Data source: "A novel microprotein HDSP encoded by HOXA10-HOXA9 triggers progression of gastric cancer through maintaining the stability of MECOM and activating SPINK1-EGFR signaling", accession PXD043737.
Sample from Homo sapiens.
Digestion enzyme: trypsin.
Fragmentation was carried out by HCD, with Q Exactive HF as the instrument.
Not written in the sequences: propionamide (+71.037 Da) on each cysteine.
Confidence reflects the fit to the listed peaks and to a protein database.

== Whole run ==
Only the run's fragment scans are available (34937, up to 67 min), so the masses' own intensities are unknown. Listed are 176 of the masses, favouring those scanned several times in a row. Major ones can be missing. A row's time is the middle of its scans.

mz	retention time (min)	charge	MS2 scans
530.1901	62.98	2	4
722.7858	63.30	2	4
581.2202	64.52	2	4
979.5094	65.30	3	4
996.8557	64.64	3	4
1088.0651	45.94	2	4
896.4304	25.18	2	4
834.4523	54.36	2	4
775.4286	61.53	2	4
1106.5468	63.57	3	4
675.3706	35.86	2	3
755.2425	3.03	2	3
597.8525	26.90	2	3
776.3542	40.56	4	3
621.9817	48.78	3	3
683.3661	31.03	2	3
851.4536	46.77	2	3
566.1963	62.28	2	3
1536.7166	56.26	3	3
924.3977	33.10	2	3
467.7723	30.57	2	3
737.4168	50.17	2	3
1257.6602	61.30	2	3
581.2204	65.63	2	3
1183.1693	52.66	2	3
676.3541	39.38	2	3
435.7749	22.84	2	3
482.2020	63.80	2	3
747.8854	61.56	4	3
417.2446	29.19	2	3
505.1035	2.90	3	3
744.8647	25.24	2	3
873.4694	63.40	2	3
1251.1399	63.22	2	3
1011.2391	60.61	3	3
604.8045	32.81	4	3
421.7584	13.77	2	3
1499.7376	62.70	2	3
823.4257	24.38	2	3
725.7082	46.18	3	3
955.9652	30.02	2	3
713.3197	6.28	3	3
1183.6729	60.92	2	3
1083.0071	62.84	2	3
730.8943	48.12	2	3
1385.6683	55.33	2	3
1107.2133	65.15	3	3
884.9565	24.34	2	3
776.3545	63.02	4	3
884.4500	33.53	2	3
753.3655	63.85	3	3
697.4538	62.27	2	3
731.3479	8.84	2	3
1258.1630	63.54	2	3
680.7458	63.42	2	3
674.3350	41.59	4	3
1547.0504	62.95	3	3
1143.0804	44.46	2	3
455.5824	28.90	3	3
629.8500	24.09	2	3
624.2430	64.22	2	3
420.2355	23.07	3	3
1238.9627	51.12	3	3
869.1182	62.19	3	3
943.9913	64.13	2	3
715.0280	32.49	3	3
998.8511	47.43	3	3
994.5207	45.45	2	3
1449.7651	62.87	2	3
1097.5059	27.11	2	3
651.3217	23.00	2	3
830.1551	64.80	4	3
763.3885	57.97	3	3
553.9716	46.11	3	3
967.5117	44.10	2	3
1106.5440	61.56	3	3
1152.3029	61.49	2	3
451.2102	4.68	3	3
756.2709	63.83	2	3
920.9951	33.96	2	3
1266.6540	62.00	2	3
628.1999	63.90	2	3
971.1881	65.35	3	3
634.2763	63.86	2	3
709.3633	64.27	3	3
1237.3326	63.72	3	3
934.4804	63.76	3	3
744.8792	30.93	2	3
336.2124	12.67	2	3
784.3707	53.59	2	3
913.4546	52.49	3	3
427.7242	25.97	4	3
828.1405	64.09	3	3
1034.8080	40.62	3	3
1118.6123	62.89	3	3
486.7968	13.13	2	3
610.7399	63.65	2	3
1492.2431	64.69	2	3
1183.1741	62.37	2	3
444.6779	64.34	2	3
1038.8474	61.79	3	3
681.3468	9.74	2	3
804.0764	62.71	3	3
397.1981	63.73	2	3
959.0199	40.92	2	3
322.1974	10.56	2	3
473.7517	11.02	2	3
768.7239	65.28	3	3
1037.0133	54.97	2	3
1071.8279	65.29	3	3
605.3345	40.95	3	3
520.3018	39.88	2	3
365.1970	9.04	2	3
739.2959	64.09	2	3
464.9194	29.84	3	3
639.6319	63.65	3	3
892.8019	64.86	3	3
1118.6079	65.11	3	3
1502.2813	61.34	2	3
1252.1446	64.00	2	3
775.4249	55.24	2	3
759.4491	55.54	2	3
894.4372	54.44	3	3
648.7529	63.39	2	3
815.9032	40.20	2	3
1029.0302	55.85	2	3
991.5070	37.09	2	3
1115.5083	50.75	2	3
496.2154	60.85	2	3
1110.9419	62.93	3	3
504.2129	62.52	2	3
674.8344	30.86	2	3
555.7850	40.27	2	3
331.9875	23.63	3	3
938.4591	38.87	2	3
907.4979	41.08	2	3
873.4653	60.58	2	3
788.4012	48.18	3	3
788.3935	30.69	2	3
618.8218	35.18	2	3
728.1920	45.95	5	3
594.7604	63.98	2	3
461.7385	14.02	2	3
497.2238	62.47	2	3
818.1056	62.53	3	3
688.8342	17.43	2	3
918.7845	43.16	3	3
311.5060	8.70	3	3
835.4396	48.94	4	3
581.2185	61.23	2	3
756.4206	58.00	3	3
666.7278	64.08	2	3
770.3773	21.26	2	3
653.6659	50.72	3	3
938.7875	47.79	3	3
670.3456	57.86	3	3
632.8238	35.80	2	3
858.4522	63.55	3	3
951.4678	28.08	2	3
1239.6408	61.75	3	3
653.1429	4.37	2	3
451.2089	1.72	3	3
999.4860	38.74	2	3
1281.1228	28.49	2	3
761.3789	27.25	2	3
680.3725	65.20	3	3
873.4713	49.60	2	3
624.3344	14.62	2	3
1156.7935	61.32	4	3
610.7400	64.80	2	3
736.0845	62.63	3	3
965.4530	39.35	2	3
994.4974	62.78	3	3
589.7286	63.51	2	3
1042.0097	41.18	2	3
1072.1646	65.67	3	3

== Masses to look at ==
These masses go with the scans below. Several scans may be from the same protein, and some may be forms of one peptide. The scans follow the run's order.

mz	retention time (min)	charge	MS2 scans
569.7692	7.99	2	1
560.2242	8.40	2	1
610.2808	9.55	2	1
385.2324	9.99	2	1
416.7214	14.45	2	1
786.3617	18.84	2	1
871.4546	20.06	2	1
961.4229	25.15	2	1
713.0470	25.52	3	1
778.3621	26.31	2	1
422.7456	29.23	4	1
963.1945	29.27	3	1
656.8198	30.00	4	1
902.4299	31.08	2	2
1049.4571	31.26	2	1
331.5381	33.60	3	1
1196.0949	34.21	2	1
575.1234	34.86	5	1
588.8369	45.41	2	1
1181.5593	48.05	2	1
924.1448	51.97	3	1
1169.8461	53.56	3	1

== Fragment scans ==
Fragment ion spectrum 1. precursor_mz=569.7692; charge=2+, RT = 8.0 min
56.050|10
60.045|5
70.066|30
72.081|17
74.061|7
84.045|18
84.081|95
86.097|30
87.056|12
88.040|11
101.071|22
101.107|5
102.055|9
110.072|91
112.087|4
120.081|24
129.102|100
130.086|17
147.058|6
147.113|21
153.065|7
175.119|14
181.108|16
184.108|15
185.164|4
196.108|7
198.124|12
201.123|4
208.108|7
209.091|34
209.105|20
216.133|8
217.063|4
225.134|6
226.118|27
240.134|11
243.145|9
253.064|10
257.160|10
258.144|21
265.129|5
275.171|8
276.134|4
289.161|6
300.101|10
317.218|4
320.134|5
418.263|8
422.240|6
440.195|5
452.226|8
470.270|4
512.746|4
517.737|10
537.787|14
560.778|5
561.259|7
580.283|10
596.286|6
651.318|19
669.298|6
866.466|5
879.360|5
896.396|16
Peak annotations: 147.113 [y1], 275.171 [y2], 422.240 [y3], 596.286 [y4], 896.396 [y7], 512.746 [y8^2], 243.145 [b2], 129.102 [y1-18], 130.086 [y1-17], 257.160 [y2-18], 258.144 [y2-17], 879.360 [y7-17], 225.134 [b2-18], 226.118 [b2-17], 87.056 [a1], 561.259 [precursor-17^2], 84.045 [immonium E-18], 84.081 [immonium K-17], 101.071 [immonium Q], 101.107 [immonium K], 102.055 [immonium E], 120.081 [immonium F]
ID: NKGNECFQK
How sure: very high

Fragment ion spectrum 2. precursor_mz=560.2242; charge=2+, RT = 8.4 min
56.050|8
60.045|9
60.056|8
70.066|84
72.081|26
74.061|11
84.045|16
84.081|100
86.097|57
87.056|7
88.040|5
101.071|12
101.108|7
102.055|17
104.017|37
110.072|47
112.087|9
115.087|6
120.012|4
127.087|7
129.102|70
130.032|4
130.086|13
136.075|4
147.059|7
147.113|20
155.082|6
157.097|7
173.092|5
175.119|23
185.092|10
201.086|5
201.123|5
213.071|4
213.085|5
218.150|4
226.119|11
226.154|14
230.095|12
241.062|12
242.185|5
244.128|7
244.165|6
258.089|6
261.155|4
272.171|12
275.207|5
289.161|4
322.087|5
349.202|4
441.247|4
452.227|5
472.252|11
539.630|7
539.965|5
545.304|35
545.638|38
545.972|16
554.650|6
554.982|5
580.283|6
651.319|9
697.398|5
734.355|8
Peak annotations: 175.119 [y1], 289.161 [y2], 452.227 [y3], 580.283 [y4], 651.319 [y5], 322.087 [b2], 734.355 [y6-64], 258.089 [b2-64], 147.059 [a1], 84.045 [immonium Q-17], 87.056 [immonium N], 101.071 [immonium Q], 112.087 [immonium R-17], 136.075 [immonium Y]
ID: CM[Oxidation]M[Oxidation]AQYNR
How sure: high

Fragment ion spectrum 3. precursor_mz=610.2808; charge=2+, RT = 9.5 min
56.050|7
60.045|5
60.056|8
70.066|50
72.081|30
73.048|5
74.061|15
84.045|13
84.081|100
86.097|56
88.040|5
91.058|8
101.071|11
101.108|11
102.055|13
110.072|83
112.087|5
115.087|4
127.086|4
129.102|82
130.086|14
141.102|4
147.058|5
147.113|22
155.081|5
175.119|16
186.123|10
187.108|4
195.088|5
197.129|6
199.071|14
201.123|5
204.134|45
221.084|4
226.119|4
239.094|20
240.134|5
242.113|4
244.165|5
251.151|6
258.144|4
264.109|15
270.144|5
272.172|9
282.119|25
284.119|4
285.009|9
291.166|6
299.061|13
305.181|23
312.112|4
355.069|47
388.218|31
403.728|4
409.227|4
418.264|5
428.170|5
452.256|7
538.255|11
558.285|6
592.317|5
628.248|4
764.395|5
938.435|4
Peak annotations: 147.113 [y1], 204.134 [y2], 305.181 [y3], 418.264 [y4], 592.317 [y5], 764.395 [y7], 938.435 [y8], 538.255 [y9^2], 282.119 [b3], 628.248 [b6], 129.102 [y1-18], 130.086 [y1-17], 186.123 [y2-18], 187.108 [y2-17], 264.109 [b3-18], 60.045 [a1], 74.061 [immonium T], 84.081 [immonium K-17], 86.097 [immonium L/I], 101.108 [immonium K], 110.072 [immonium H]
ID: SGHCTACLTGK
How sure: very high

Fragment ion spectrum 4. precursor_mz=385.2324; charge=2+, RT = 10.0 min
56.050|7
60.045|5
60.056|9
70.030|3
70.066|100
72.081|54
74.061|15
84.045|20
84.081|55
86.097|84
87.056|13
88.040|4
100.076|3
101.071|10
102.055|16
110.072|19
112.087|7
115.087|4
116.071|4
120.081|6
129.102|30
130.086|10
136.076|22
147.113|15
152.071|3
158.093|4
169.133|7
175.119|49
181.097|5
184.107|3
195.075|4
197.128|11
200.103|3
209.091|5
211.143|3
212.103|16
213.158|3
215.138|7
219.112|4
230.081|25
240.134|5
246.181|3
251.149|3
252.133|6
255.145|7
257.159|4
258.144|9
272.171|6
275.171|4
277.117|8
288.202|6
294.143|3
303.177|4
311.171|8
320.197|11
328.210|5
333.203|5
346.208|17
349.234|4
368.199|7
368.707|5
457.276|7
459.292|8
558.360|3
Peak annotations: 147.113 [y1], 275.171 [y2], 346.208 [y3], 459.292 [y4], 558.360 [y5], 328.210 [y6^2], 212.103 [b2], 311.171 [b3], 129.102 [y1-18], 130.086 [y1-17], 257.159 [y2-18], 258.144 [y2-17], 195.075 [b2-17], 294.143 [b3-17], 87.056 [a1], 184.107 [a2], 169.133 [int. PV-28], 197.128 [int. PV], 200.103 [int. AQ], 213.158 [int. VI], 70.066 [immonium P], 72.081 [immonium V], 84.045 [immonium Q-17], 84.081 [immonium K-17], 86.097 [immonium L/I], 101.071 [immonium Q]
ID: NPVIAQK
How sure: high

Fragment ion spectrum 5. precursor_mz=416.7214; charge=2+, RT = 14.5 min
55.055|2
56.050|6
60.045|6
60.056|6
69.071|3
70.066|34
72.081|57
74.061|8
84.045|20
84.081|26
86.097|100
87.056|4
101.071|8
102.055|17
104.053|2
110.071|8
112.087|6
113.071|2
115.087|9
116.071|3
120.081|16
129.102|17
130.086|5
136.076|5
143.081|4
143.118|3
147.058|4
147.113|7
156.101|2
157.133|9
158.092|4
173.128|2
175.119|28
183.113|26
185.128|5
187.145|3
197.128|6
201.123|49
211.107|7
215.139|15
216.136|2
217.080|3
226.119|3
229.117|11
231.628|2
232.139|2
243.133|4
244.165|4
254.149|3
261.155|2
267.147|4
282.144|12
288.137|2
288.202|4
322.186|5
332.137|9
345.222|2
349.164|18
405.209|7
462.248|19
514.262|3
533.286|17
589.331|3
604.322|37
Peak annotations: 175.119 [y1], 349.164 [y2], 462.248 [y3], 533.286 [y4], 267.147 [y4^2], 604.322 [y5], 229.117 [b2], 158.092 [y1-17], 332.137 [y2-17], 211.107 [b2-18], 282.144 [b3-18], 102.055 [a1], 201.123 [a2], 115.087 [int. AA-28], 143.081 [int. AA], 157.133 [int. AL-28], 185.128 [int. AL], 288.137 [int. LC], 72.081 [immonium V], 84.045 [immonium E-18], 86.097 [immonium L/I], 112.087 [immonium R-17]
ID: EVAALCR
How sure: very high

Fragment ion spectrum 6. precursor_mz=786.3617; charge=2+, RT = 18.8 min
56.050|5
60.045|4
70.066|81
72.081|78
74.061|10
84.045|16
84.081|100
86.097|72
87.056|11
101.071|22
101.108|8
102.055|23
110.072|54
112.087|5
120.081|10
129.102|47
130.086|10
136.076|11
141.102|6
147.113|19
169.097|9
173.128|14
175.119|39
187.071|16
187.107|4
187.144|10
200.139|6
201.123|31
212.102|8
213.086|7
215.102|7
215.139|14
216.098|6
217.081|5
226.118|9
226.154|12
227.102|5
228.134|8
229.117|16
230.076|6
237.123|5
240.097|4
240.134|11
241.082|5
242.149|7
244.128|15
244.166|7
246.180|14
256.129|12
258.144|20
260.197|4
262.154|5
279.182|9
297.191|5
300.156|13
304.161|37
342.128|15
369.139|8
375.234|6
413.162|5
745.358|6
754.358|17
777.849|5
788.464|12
Peak annotations: 175.119 [y1], 304.161 [y2], 226.154 [b2], 297.191 [b3], 279.182 [b3-18], 101.108 [a1], 777.849 [precursor-17^2], 256.129 [int. PAS], 60.045 [immonium S], 70.066 [immonium P], 74.061 [immonium T], 84.045 [immonium E-18], 84.081 [immonium K-17], 86.097 [immonium L/I], 102.055 [immonium E], 112.087 [immonium R-17], 120.081 [immonium F]
ID: KPASFM[Oxidation]TSICDER
How sure: high

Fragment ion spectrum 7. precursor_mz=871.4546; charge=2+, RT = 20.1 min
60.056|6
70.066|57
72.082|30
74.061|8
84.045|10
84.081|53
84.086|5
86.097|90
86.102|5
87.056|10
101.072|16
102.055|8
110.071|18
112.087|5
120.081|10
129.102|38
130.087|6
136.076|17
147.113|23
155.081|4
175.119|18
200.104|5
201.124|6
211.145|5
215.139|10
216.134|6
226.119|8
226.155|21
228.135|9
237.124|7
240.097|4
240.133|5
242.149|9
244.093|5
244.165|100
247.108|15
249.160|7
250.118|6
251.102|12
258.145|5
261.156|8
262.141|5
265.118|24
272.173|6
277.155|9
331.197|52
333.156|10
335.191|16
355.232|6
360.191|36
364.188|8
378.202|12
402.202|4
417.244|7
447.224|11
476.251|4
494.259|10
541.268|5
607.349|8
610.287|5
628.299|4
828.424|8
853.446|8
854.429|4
Peak annotations: nothing assigned
ID: no confident match

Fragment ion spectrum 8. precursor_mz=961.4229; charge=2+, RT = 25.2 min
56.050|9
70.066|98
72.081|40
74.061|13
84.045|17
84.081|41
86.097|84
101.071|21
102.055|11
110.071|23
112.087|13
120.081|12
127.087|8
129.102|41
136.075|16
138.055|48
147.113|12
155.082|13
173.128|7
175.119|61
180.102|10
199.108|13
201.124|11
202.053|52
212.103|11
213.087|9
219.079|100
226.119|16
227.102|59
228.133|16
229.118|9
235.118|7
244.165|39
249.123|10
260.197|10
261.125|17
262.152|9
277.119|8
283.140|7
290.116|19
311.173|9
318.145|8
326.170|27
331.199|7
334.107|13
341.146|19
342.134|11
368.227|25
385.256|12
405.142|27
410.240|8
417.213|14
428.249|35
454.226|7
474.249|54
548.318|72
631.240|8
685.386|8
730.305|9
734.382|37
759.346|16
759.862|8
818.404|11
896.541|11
Peak annotations: 175.119 [y1], 474.249 [y4], 219.079 [b2], 290.116 [b3], 405.142 [b4], 631.240 [b6], 730.305 [b7], 759.346 [y7-64], 155.082 [b2-64], 226.119 [b3-64], 341.146 [b4-64], 326.170 [int. PEV], 334.107 [int. M[Oxidation]AD], 454.226 [int. PEVQ], 70.066 [immonium P], 72.081 [immonium V], 84.045 [immonium E-18], 86.097 [immonium L/I], 101.071 [immonium Q], 102.055 [immonium E], 112.087 [immonium R-17]
ID: AM[Oxidation]ADPEVQQIM[Oxidation]SDPAMR
How sure: high

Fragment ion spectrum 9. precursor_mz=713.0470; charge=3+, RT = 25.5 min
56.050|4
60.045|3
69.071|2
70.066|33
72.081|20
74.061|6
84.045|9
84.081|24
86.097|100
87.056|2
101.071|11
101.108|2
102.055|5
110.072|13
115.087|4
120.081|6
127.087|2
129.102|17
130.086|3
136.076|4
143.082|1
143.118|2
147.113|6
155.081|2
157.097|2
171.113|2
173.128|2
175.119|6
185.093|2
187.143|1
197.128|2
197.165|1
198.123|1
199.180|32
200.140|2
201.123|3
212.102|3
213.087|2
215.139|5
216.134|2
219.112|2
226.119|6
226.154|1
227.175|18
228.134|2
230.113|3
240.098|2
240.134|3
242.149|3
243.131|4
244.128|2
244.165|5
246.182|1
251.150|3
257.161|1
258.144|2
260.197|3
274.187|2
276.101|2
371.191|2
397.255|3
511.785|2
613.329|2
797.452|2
Peak annotations: 147.113 [y1], 74.061 [y1^2], 260.197 [y2], 397.255 [y3], 613.329 [y5], 797.452 [y7], 511.785 [y9^2], 227.175 [b2], 129.102 [y1-18], 130.086 [y1-17], 199.180 [a2], 173.128 [int. LS-28], 185.093 [int. DP-28], 198.123 [int. PQ-28], 201.123 [int. LS], 213.087 [int. DP], 216.134 [int. KD-28], 226.119 [int. PQ], 244.128 [int. KD], 251.150 [int. HL], 257.161 [int. QK], 276.101 [int. QM[Oxidation]], 371.191 [int. LEQ], 60.045 [immonium S], 70.066 [immonium P], 84.045 [immonium E-18], 84.081 [immonium K-17], 86.097 [immonium L/I], 101.071 [immonium Q], 101.108 [immonium K], 102.055 [immonium E], 110.072 [immonium H]
ID: LILEQM[Oxidation]QKDPQALSEHLK
How sure: high

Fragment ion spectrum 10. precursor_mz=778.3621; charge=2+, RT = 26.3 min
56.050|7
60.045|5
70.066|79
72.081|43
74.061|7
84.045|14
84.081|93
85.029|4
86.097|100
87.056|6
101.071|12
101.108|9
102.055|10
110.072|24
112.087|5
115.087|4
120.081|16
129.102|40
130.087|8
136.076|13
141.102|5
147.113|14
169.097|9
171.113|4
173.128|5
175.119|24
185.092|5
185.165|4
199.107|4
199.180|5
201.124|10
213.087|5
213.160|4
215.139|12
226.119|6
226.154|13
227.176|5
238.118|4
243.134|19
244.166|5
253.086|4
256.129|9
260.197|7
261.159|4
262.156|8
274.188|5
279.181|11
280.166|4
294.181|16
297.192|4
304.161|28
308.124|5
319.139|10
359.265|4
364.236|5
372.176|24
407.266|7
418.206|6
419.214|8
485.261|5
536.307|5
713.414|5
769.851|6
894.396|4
Against scan 6, this peptide measures about 16.00 Da lighter. Recurring here: scan 6's b2, b3, y1 and y2.
Peak annotations: 175.119 [y1], 304.161 [y2], 894.396 [y7], 226.154 [b2], 297.192 [b3], 279.181 [b3-18], 280.166 [b3-17], 101.108 [a1], 769.851 [precursor-17^2], 238.118 [int. PAS-18], 256.129 [int. PAS], 60.045 [immonium S], 70.066 [immonium P], 74.061 [immonium T], 84.045 [immonium E-18], 84.081 [immonium K-17], 86.097 [immonium L/I], 102.055 [immonium E], 112.087 [immonium R-17], 120.081 [immonium F]
ID: KPASFMTSICDER
How sure: high

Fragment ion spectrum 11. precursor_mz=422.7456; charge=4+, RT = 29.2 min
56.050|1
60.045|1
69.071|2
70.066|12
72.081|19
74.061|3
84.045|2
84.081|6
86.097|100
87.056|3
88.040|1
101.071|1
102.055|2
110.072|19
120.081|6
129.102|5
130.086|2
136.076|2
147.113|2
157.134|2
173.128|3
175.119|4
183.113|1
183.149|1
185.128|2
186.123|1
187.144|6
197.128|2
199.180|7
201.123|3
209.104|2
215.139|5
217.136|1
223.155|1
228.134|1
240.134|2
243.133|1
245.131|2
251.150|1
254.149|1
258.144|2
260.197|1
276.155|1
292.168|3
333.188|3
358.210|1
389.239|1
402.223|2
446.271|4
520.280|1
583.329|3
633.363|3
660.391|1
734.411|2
Peak annotations: 175.119 [y1], 333.188 [y3], 446.271 [y4], 583.329 [y5], 292.168 [y5^2], 402.223 [y11^3], 199.180 [a2], 173.128 [int. IS-28], 183.113 [int. IS-18], 201.123 [int. IS], 209.104 [int. HA], 223.155 [int. LH-28], 228.134 [int. IN], 240.134 [int. ISG-18], 251.150 [int. LH], 258.144 [int. ISG], 60.045 [immonium S], 72.081 [immonium V], 86.097 [immonium L/I], 87.056 [immonium N], 110.072 [immonium H]
ID: LISGLHASINVHLSAR
How sure: high

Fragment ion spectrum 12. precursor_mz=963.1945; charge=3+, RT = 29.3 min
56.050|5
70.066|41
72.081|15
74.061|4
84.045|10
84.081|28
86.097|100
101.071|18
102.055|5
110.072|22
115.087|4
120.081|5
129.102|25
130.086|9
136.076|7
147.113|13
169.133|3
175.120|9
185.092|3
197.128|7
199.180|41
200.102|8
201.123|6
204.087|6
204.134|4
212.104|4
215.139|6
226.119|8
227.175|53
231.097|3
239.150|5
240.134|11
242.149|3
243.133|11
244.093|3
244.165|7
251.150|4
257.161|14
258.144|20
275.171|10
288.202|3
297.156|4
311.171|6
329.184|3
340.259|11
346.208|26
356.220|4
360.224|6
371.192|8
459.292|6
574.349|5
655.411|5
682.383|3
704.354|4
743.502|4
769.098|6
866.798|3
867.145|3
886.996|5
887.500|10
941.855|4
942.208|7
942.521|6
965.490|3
Against scan 9, the neutral mass is about 750.44 Da heavier. The peaks in common include that scan's b2, y1 and y1^2. Moved by the same mass, divided by the ion's charge: scan 9's y9^2 to 886.996 (y16^2 here).
Peak annotations: 147.113 [y1], 74.061 [y1^2], 275.171 [y2], 346.208 [y3], 459.292 [y4], 655.411 [y6], 574.349 [y10^2], 682.383 [y12^2], 886.996 [y16^2], 227.175 [b2], 340.259 [b3], 129.102 [y1-18], 130.086 [y1-17], 257.161 [y2-18], 258.144 [y2-17], 329.184 [y3-17], 199.180 [a2], 941.855 [precursor-64^3], 169.133 [int. PV-28], 197.128 [int. PV], 200.102 [int. QA], 201.123 [int. LS], 212.104 [int. NP], 215.139 [int. LE-28], 226.119 [int. PQ], 243.133 [int. LE], 251.150 [int. HL], 297.156 [int. PQA], 311.171 [int. NPV], 356.220 [int. ILE], 371.192 [int. LEQ], 70.066 [immonium P], 72.081 [immonium V], 84.045 [immonium E-18], 84.081 [immonium K-17], 86.097 [immonium L/I], 101.071 [immonium Q], 102.055 [immonium E], 110.072 [immonium H]
ID: LILEQM[Oxidation]QKDPQALSEHLKNPVIAQK
How sure: high

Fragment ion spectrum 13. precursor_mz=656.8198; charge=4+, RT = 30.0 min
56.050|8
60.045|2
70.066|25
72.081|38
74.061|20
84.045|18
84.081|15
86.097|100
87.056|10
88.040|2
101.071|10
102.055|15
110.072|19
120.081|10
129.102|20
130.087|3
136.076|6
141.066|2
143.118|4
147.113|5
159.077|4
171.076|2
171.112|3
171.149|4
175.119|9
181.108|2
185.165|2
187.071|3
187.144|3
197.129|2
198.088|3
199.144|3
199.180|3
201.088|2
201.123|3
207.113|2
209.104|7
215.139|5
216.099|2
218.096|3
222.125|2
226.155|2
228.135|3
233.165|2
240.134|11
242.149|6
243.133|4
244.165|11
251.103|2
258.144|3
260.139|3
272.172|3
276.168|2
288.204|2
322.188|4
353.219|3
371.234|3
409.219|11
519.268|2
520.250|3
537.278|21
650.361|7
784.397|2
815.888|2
Peak annotations: 175.119 [y1], 322.188 [y2], 409.219 [y3], 537.278 [y4], 650.361 [y5], 258.144 [b2], 815.888 [b13^2], 519.268 [y4-18], 520.250 [y4-17], 260.139 [y4-18^2], 240.134 [b2-18], 353.219 [b3-18], 102.055 [a1], 187.144 [int. TL-28], 197.129 [int. TL-18], 198.088 [int. NT-18], 201.088 [int. EA], 215.139 [int. TL], 216.099 [int. NT], 242.149 [int. LQ], 60.045 [immonium S], 74.061 [immonium T], 84.045 [immonium E-18], 84.081 [immonium K-17], 86.097 [immonium L/I], 87.056 [immonium N], 101.071 [immonium Q], 120.081 [immonium F]
ID: EKLQEEM[Oxidation]LQREEAENTLQSFR
How sure: high

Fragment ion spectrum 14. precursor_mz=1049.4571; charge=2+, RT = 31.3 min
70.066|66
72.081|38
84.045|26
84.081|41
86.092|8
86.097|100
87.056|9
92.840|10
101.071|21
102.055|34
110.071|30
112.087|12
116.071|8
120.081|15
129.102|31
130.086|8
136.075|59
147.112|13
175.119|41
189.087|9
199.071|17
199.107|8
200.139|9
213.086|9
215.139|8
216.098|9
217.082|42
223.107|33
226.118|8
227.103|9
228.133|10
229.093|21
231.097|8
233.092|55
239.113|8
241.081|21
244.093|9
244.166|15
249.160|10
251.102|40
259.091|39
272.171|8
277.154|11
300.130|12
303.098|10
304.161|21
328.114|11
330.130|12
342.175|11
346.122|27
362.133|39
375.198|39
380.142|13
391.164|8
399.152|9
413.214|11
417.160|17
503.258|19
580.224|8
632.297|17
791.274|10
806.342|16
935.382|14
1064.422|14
Peak annotations: 175.119 [y1], 304.161 [y2], 375.198 [y3], 503.258 [y4], 632.297 [y5], 806.342 [y6], 935.382 [y7], 1064.422 [y8], 251.102 [b2], 380.142 [b3], 580.224 [b5], 233.092 [b2-18], 362.133 [b3-18], 791.274 [b7-17], 223.107 [a2], 189.087 [int. SE-28], 199.071 [int. SE-18], 200.139 [int. NL-28], 217.082 [int. SE], 228.133 [int. NL], 229.093 [int. NN], 231.097 [int. EE-28], 241.081 [int. EE-18], 259.091 [int. EE], 300.130 [int. ANN], 328.114 [int. SEE-18], 330.130 [int. EEA], 342.175 [int. NNL], 346.122 [int. SEE], 413.214 [int. ANNL], 417.160 [int. SEEA], 84.045 [immonium E-18], 86.097 [immonium L/I], 87.056 [immonium N], 101.071 [immonium Q], 102.055 [immonium E], 112.087 [immonium R-17], 136.075 [immonium Y]
ID: YSEEANNLIEECEQAER
How sure: very high

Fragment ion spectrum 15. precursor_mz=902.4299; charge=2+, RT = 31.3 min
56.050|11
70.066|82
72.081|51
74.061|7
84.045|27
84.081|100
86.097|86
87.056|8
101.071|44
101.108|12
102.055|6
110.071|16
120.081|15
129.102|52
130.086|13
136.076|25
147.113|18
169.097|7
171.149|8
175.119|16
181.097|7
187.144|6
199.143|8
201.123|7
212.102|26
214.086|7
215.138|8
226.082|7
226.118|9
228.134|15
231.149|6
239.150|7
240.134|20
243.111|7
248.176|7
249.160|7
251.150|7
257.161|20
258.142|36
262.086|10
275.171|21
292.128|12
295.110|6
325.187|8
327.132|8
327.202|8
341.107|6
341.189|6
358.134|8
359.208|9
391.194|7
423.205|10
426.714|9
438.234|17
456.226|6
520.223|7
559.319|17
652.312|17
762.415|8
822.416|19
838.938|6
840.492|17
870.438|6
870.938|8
Peak annotations: 147.113 [y1], 275.171 [y2], 438.234 [y3], 762.415 [y6], 423.205 [b3], 129.102 [y1-18], 130.086 [y1-17], 257.161 [y2-18], 258.142 [y2-17], 359.208 [b3-64], 520.223 [b4-17], 101.108 [a1], 248.176 [a2], 325.187 [int. PNL], 391.194 [int. NLY], 70.066 [immonium P], 84.045 [immonium Q-17], 84.081 [immonium K-17], 86.097 [immonium L/I], 87.056 [immonium N], 101.071 [immonium Q], 120.081 [immonium F], 136.076 [immonium Y]
ID: KFM[Oxidation]NPFNM[Oxidation]PNLYQK
How sure: high

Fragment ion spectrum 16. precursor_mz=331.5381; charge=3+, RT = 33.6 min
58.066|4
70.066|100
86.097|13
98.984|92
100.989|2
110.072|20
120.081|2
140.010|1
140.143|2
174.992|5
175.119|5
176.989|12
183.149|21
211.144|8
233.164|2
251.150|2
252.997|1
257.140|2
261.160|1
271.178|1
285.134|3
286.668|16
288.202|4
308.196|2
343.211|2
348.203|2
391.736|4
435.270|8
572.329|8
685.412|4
Peak annotations: 175.119 [y1], 288.202 [y2], 435.270 [y3], 572.329 [y4], 286.668 [y4^2], 685.412 [y5], 343.211 [y5^2], 391.736 [y6^2], 211.144 [b2], 308.196 [b3], 271.178 [y2-17], 183.149 [a2], 233.164 [int. FL-28], 251.150 [int. LH], 257.140 [int. HF-28], 261.160 [int. FL], 285.134 [int. HF], 348.203 [int. PLH], 70.066 [immonium P], 86.097 [immonium L/I], 110.072 [immonium H], 120.081 [immonium F]
ID: PLPLHFLR
How sure: very high

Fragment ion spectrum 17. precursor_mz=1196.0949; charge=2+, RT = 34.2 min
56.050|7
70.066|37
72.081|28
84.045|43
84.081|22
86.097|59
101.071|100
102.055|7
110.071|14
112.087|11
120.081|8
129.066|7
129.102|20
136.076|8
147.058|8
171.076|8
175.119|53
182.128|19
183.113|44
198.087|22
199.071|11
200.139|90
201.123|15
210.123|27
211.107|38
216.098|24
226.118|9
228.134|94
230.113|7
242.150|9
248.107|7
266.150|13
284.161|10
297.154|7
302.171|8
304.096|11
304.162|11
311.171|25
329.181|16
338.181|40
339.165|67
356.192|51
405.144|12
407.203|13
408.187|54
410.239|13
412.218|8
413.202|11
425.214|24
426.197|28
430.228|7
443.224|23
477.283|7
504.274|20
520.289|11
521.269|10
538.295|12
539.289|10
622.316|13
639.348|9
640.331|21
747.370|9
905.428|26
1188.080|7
Peak annotations: 175.119 [y1], 304.162 [y2], 504.274 [y4], 747.370 [y6], 905.428 [y8], 228.134 [b2], 356.192 [b3], 443.224 [b4], 210.123 [b2-18], 211.107 [b2-17], 338.181 [b3-18], 339.165 [b3-17], 425.214 [b4-18], 426.197 [b4-17], 538.295 [b5-18], 539.289 [b5-17], 639.348 [b6-18], 640.331 [b6-17], 101.071 [a1], 200.139 [a2], 183.113 [int. SL-18], 198.087 [int. QS-18], 201.123 [int. SL], 216.098 [int. QS], 284.161 [int. SLT-18], 302.171 [int. SLT], 304.096 [int. CE], 311.171 [int. QSL-18], 329.181 [int. QSL], 405.144 [int. TCE], 430.228 [int. QSLT], 72.081 [immonium V], 84.045 [immonium E-18], 84.081 [immonium K-17], 86.097 [immonium L/I], 102.055 [immonium E], 112.087 [immonium R-17]
ID: QVQSLTCEVDALKGTNESLER
How sure: high

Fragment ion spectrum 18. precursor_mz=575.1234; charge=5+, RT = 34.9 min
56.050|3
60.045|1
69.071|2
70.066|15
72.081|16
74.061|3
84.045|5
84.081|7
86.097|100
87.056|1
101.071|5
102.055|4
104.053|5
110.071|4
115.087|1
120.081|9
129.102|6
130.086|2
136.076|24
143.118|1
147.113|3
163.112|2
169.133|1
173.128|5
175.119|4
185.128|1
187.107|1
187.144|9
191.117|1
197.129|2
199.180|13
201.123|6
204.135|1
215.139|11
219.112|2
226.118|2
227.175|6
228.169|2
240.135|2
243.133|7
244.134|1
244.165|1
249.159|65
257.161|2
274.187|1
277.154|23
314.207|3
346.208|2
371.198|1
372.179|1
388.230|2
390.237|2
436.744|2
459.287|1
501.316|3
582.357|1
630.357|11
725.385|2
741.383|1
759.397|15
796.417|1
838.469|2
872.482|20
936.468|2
Compared with scan 12, this peptide measures about 15.98 Da lighter. Shared peaks include scan 12's b2, y1, y1^2, y3 and y4.
Peak annotations: 147.113 [y1], 74.061 [y1^2], 346.208 [y3], 459.287 [y4], 838.469 [y15^2], 227.175 [b2], 129.102 [y1-18], 130.086 [y1-17], 257.161 [y2-18], 630.357 [y11-17^2], 199.180 [a2], 60.045 [immonium S], 70.066 [immonium P], 72.081 [immonium V], 84.045 [immonium E-18], 84.081 [immonium K-17], 86.097 [immonium L/I], 87.056 [immonium N], 101.071 [immonium Q], 102.055 [immonium E], 104.053 [immonium M], 110.071 [immonium H]
ID: LILEQMQKDPQALSEHLKNPVIAQK
How sure: low

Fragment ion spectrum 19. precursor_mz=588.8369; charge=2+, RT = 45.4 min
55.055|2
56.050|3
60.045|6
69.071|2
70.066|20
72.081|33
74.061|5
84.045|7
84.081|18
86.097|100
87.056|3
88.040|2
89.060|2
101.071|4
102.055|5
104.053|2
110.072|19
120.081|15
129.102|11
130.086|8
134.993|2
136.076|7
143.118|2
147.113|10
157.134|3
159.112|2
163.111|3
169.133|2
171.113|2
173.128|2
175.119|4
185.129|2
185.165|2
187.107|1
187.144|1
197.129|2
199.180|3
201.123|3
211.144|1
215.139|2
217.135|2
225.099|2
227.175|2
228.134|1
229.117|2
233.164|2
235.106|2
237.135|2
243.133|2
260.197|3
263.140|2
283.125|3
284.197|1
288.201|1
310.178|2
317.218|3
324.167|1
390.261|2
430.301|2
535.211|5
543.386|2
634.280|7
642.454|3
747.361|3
Peak annotations: 147.113 [y1], 260.197 [y2], 317.218 [y3], 430.301 [y4], 543.386 [y5], 642.454 [y6], 535.211 [b4], 634.280 [b5], 747.361 [b6], 129.102 [y1-18], 130.086 [y1-17], 87.056 [a1], 143.118 [int. LG-28], 171.113 [int. LG], 199.180 [int. LL-28], 227.175 [int. LL], 228.134 [int. QV], 284.197 [int. LLG], 72.081 [immonium V], 84.045 [immonium E-18], 84.081 [immonium K-17], 86.097 [immonium L/I], 101.071 [immonium Q], 102.055 [immonium E], 136.076 [immonium Y]
ID: NEYQVLLGIK
How sure: moderate

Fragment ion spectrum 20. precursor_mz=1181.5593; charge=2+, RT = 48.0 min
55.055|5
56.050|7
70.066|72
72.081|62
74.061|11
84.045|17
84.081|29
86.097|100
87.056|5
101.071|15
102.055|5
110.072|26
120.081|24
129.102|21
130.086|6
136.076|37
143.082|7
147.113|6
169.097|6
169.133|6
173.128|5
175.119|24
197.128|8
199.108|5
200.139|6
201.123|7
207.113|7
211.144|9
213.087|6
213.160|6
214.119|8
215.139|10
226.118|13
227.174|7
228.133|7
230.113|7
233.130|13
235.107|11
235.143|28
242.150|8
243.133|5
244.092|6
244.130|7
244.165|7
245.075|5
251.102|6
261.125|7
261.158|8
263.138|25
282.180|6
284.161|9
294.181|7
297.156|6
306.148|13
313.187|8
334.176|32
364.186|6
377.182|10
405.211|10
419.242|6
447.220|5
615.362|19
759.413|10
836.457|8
Peak annotations: 175.119 [y1], 419.242 [y3], 615.362 [y5], 759.413 [y7], 263.138 [b2], 334.176 [b3], 405.211 [b4], 235.143 [a2], 143.082 [int. AA], 169.133 [int. PV-28], 197.128 [int. PV], 207.113 [int. YA-28], 213.160 [int. VL], 214.119 [int. AAA], 215.139 [int. LT], 226.118 [int. AAT-18], 235.107 [int. YA], 244.130 [int. AAT], 245.075 [int. ED], 284.161 [int. SPV], 377.182 [int. YAAA], 70.066 [immonium P], 72.081 [immonium V], 74.061 [immonium T], 84.045 [immonium E-18], 86.097 [immonium L/I], 102.055 [immonium E], 120.081 [immonium F], 136.076 [immonium Y]
ID: VYAAATEDMDCLTFGSPVLMR isolated at M+1
How sure: low

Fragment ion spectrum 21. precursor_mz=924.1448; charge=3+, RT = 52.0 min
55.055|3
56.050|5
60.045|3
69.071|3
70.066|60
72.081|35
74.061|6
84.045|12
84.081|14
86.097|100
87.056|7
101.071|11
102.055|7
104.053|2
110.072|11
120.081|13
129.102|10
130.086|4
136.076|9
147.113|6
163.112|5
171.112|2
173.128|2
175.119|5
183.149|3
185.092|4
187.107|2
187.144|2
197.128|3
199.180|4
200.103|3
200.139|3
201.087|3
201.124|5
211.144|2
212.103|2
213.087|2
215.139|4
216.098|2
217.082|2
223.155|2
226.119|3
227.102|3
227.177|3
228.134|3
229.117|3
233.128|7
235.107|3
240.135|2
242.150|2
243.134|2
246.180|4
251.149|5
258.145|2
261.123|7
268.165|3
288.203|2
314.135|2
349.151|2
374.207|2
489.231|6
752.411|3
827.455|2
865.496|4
Peak annotations: 147.113 [y1], 74.061 [y1^2], 246.180 [y2], 251.149 [b2], 752.411 [b7], 865.496 [b8], 129.102 [y1-18], 130.086 [y1-17], 223.155 [a2], 171.112 [int. GI], 173.128 [int. LS-28], 183.149 [int. IP-28], 185.092 [int. PS], 199.180 [int. LL-28], 201.087 [int. EA], 201.124 [int. LS], 211.144 [int. IP], 217.082 [int. SE], 227.177 [int. LL], 229.117 [int. LD], 233.128 [int. PY-28], 261.123 [int. PY], 268.165 [int. GIP], 314.135 [int. PSE], 374.207 [int. IPY], 489.231 [int. PYLD], 60.045 [immonium S], 70.066 [immonium P], 72.081 [immonium V], 84.045 [immonium E-18], 84.081 [immonium K-17], 86.097 [immonium L/I], 102.055 [immonium E], 104.053 [immonium M], 110.072 [immonium H], 136.076 [immonium Y]
ID: HLLSLMGIPYLDAPSEAEASCAALVK
How sure: low

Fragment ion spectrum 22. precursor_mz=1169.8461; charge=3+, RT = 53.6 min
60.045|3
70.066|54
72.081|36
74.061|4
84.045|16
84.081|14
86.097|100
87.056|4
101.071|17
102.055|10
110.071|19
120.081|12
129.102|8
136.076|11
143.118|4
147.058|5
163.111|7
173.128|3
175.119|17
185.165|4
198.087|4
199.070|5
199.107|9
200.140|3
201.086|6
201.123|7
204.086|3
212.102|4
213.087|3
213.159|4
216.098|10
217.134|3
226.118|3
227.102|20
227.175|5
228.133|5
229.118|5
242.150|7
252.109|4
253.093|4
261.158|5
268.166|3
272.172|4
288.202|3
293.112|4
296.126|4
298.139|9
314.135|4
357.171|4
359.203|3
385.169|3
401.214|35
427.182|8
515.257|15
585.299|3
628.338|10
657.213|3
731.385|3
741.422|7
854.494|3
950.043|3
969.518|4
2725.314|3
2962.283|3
Peak annotations: 175.119 [y1], 401.214 [y3], 515.257 [y4], 628.338 [y5], 741.422 [y6], 854.494 [y7], 969.518 [y8], 253.093 [b2], 657.213 [b6], 198.087 [int. QS-18], 199.107 [int. PE-28], 200.140 [int. LN-28], 201.086 [int. EA], 201.123 [int. DI-28], 212.102 [int. NP], 216.098 [int. QS], 227.102 [int. PE], 227.175 [int. LL], 228.133 [int. LN], 229.118 [int. DI], 242.150 [int. IQ], 293.112 [int. EY], 296.126 [int. SPE-18], 298.139 [int. PEA], 314.135 [int. SPE], 385.169 [int. SPEA], 427.182 [int. PEAE], 60.045 [immonium S], 70.066 [immonium P], 72.081 [immonium V], 84.045 [immonium E-18], 86.097 [immonium L/I], 87.056 [immonium N], 101.071 [immonium Q], 102.055 [immonium E], 110.071 [immonium H], 120.081 [immonium F], 136.076 [immonium Y]
ID: HDDSSDNFCEADDIQSPEAEYVDLLLNPER
How sure: high

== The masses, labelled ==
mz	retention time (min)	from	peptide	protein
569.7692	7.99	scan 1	NKGNECFQK	STIP1
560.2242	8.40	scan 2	CM[Oxidation]M[Oxidation]AQYNR	STIP1
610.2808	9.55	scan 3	SGHCTACLTGK	PPAT
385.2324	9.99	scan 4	NPVIAQK	STIP1
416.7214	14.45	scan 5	EVAALCR	XRCC6
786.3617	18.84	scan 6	KPASFM[Oxidation]TSICDER	ACLY
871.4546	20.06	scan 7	unknown	-
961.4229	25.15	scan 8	AM[Oxidation]ADPEVQQIM[Oxidation]SDPAMR	STIP1
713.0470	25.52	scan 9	LILEQM[Oxidation]QKDPQALSEHLK	STIP1
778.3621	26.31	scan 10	KPASFMTSICDER	ACLY
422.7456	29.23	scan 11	LISGLHASINVHLSAR	ERO1A
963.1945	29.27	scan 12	LILEQM[Oxidation]QKDPQALSEHLKNPVIAQK	STIP1
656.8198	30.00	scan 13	EKLQEEM[Oxidation]LQREEAENTLQSFR	VIM
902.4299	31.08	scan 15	KFM[Oxidation]NPFNM[Oxidation]PNLYQK	STIP1
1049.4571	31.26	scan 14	YSEEANNLIEECEQAER	ERO1A
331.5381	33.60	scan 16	PLPLHFLR	CCNB1 (or a close relative)
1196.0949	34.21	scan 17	QVQSLTCEVDALKGTNESLER	VIM
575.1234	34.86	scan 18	LILEQMQKDPQALSEHLKNPVIAQK (uncertain)	STIP1, if the peptide is right
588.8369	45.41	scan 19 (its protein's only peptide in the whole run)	NEYQVLLGIK (uncertain)	KRT23 (or a close relative), if the peptide is right (rests on one peptide)
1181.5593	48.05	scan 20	VYAAATEDMDCLTFGSPVLMR isolated at M+1 (uncertain)	FEN1, if the peptide is right
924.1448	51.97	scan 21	HLLSLMGIPYLDAPSEAEASCAALVK (uncertain)	FEN1, if the peptide is right
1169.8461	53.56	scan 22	HDDSSDNFCEADDIQSPEAEYVDLLLNPER	ERO1A

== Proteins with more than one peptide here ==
- Scans 1, 2, 4, 8, 9, 12 and 15: 7 peptides of Stress-induced-phosphoprotein 1 (STIP1, P31948). These scans cover residues 123-136, 365-373, 471-478 and 489-530 of its 543 residues. Scan 18 may belong here too.
- Scans 11, 14 and 22: 3 peptides of ERO1-like protein alpha (ERO1A, Q96HE7). These scans cover residues 120-136, 158-187 and 250-265 of its 468 residues.
- Scans 13 and 17: 2 peptides of Vimentin (VIM, P08670). These scans cover residues 187-207 and 322-342 of its 466 residues.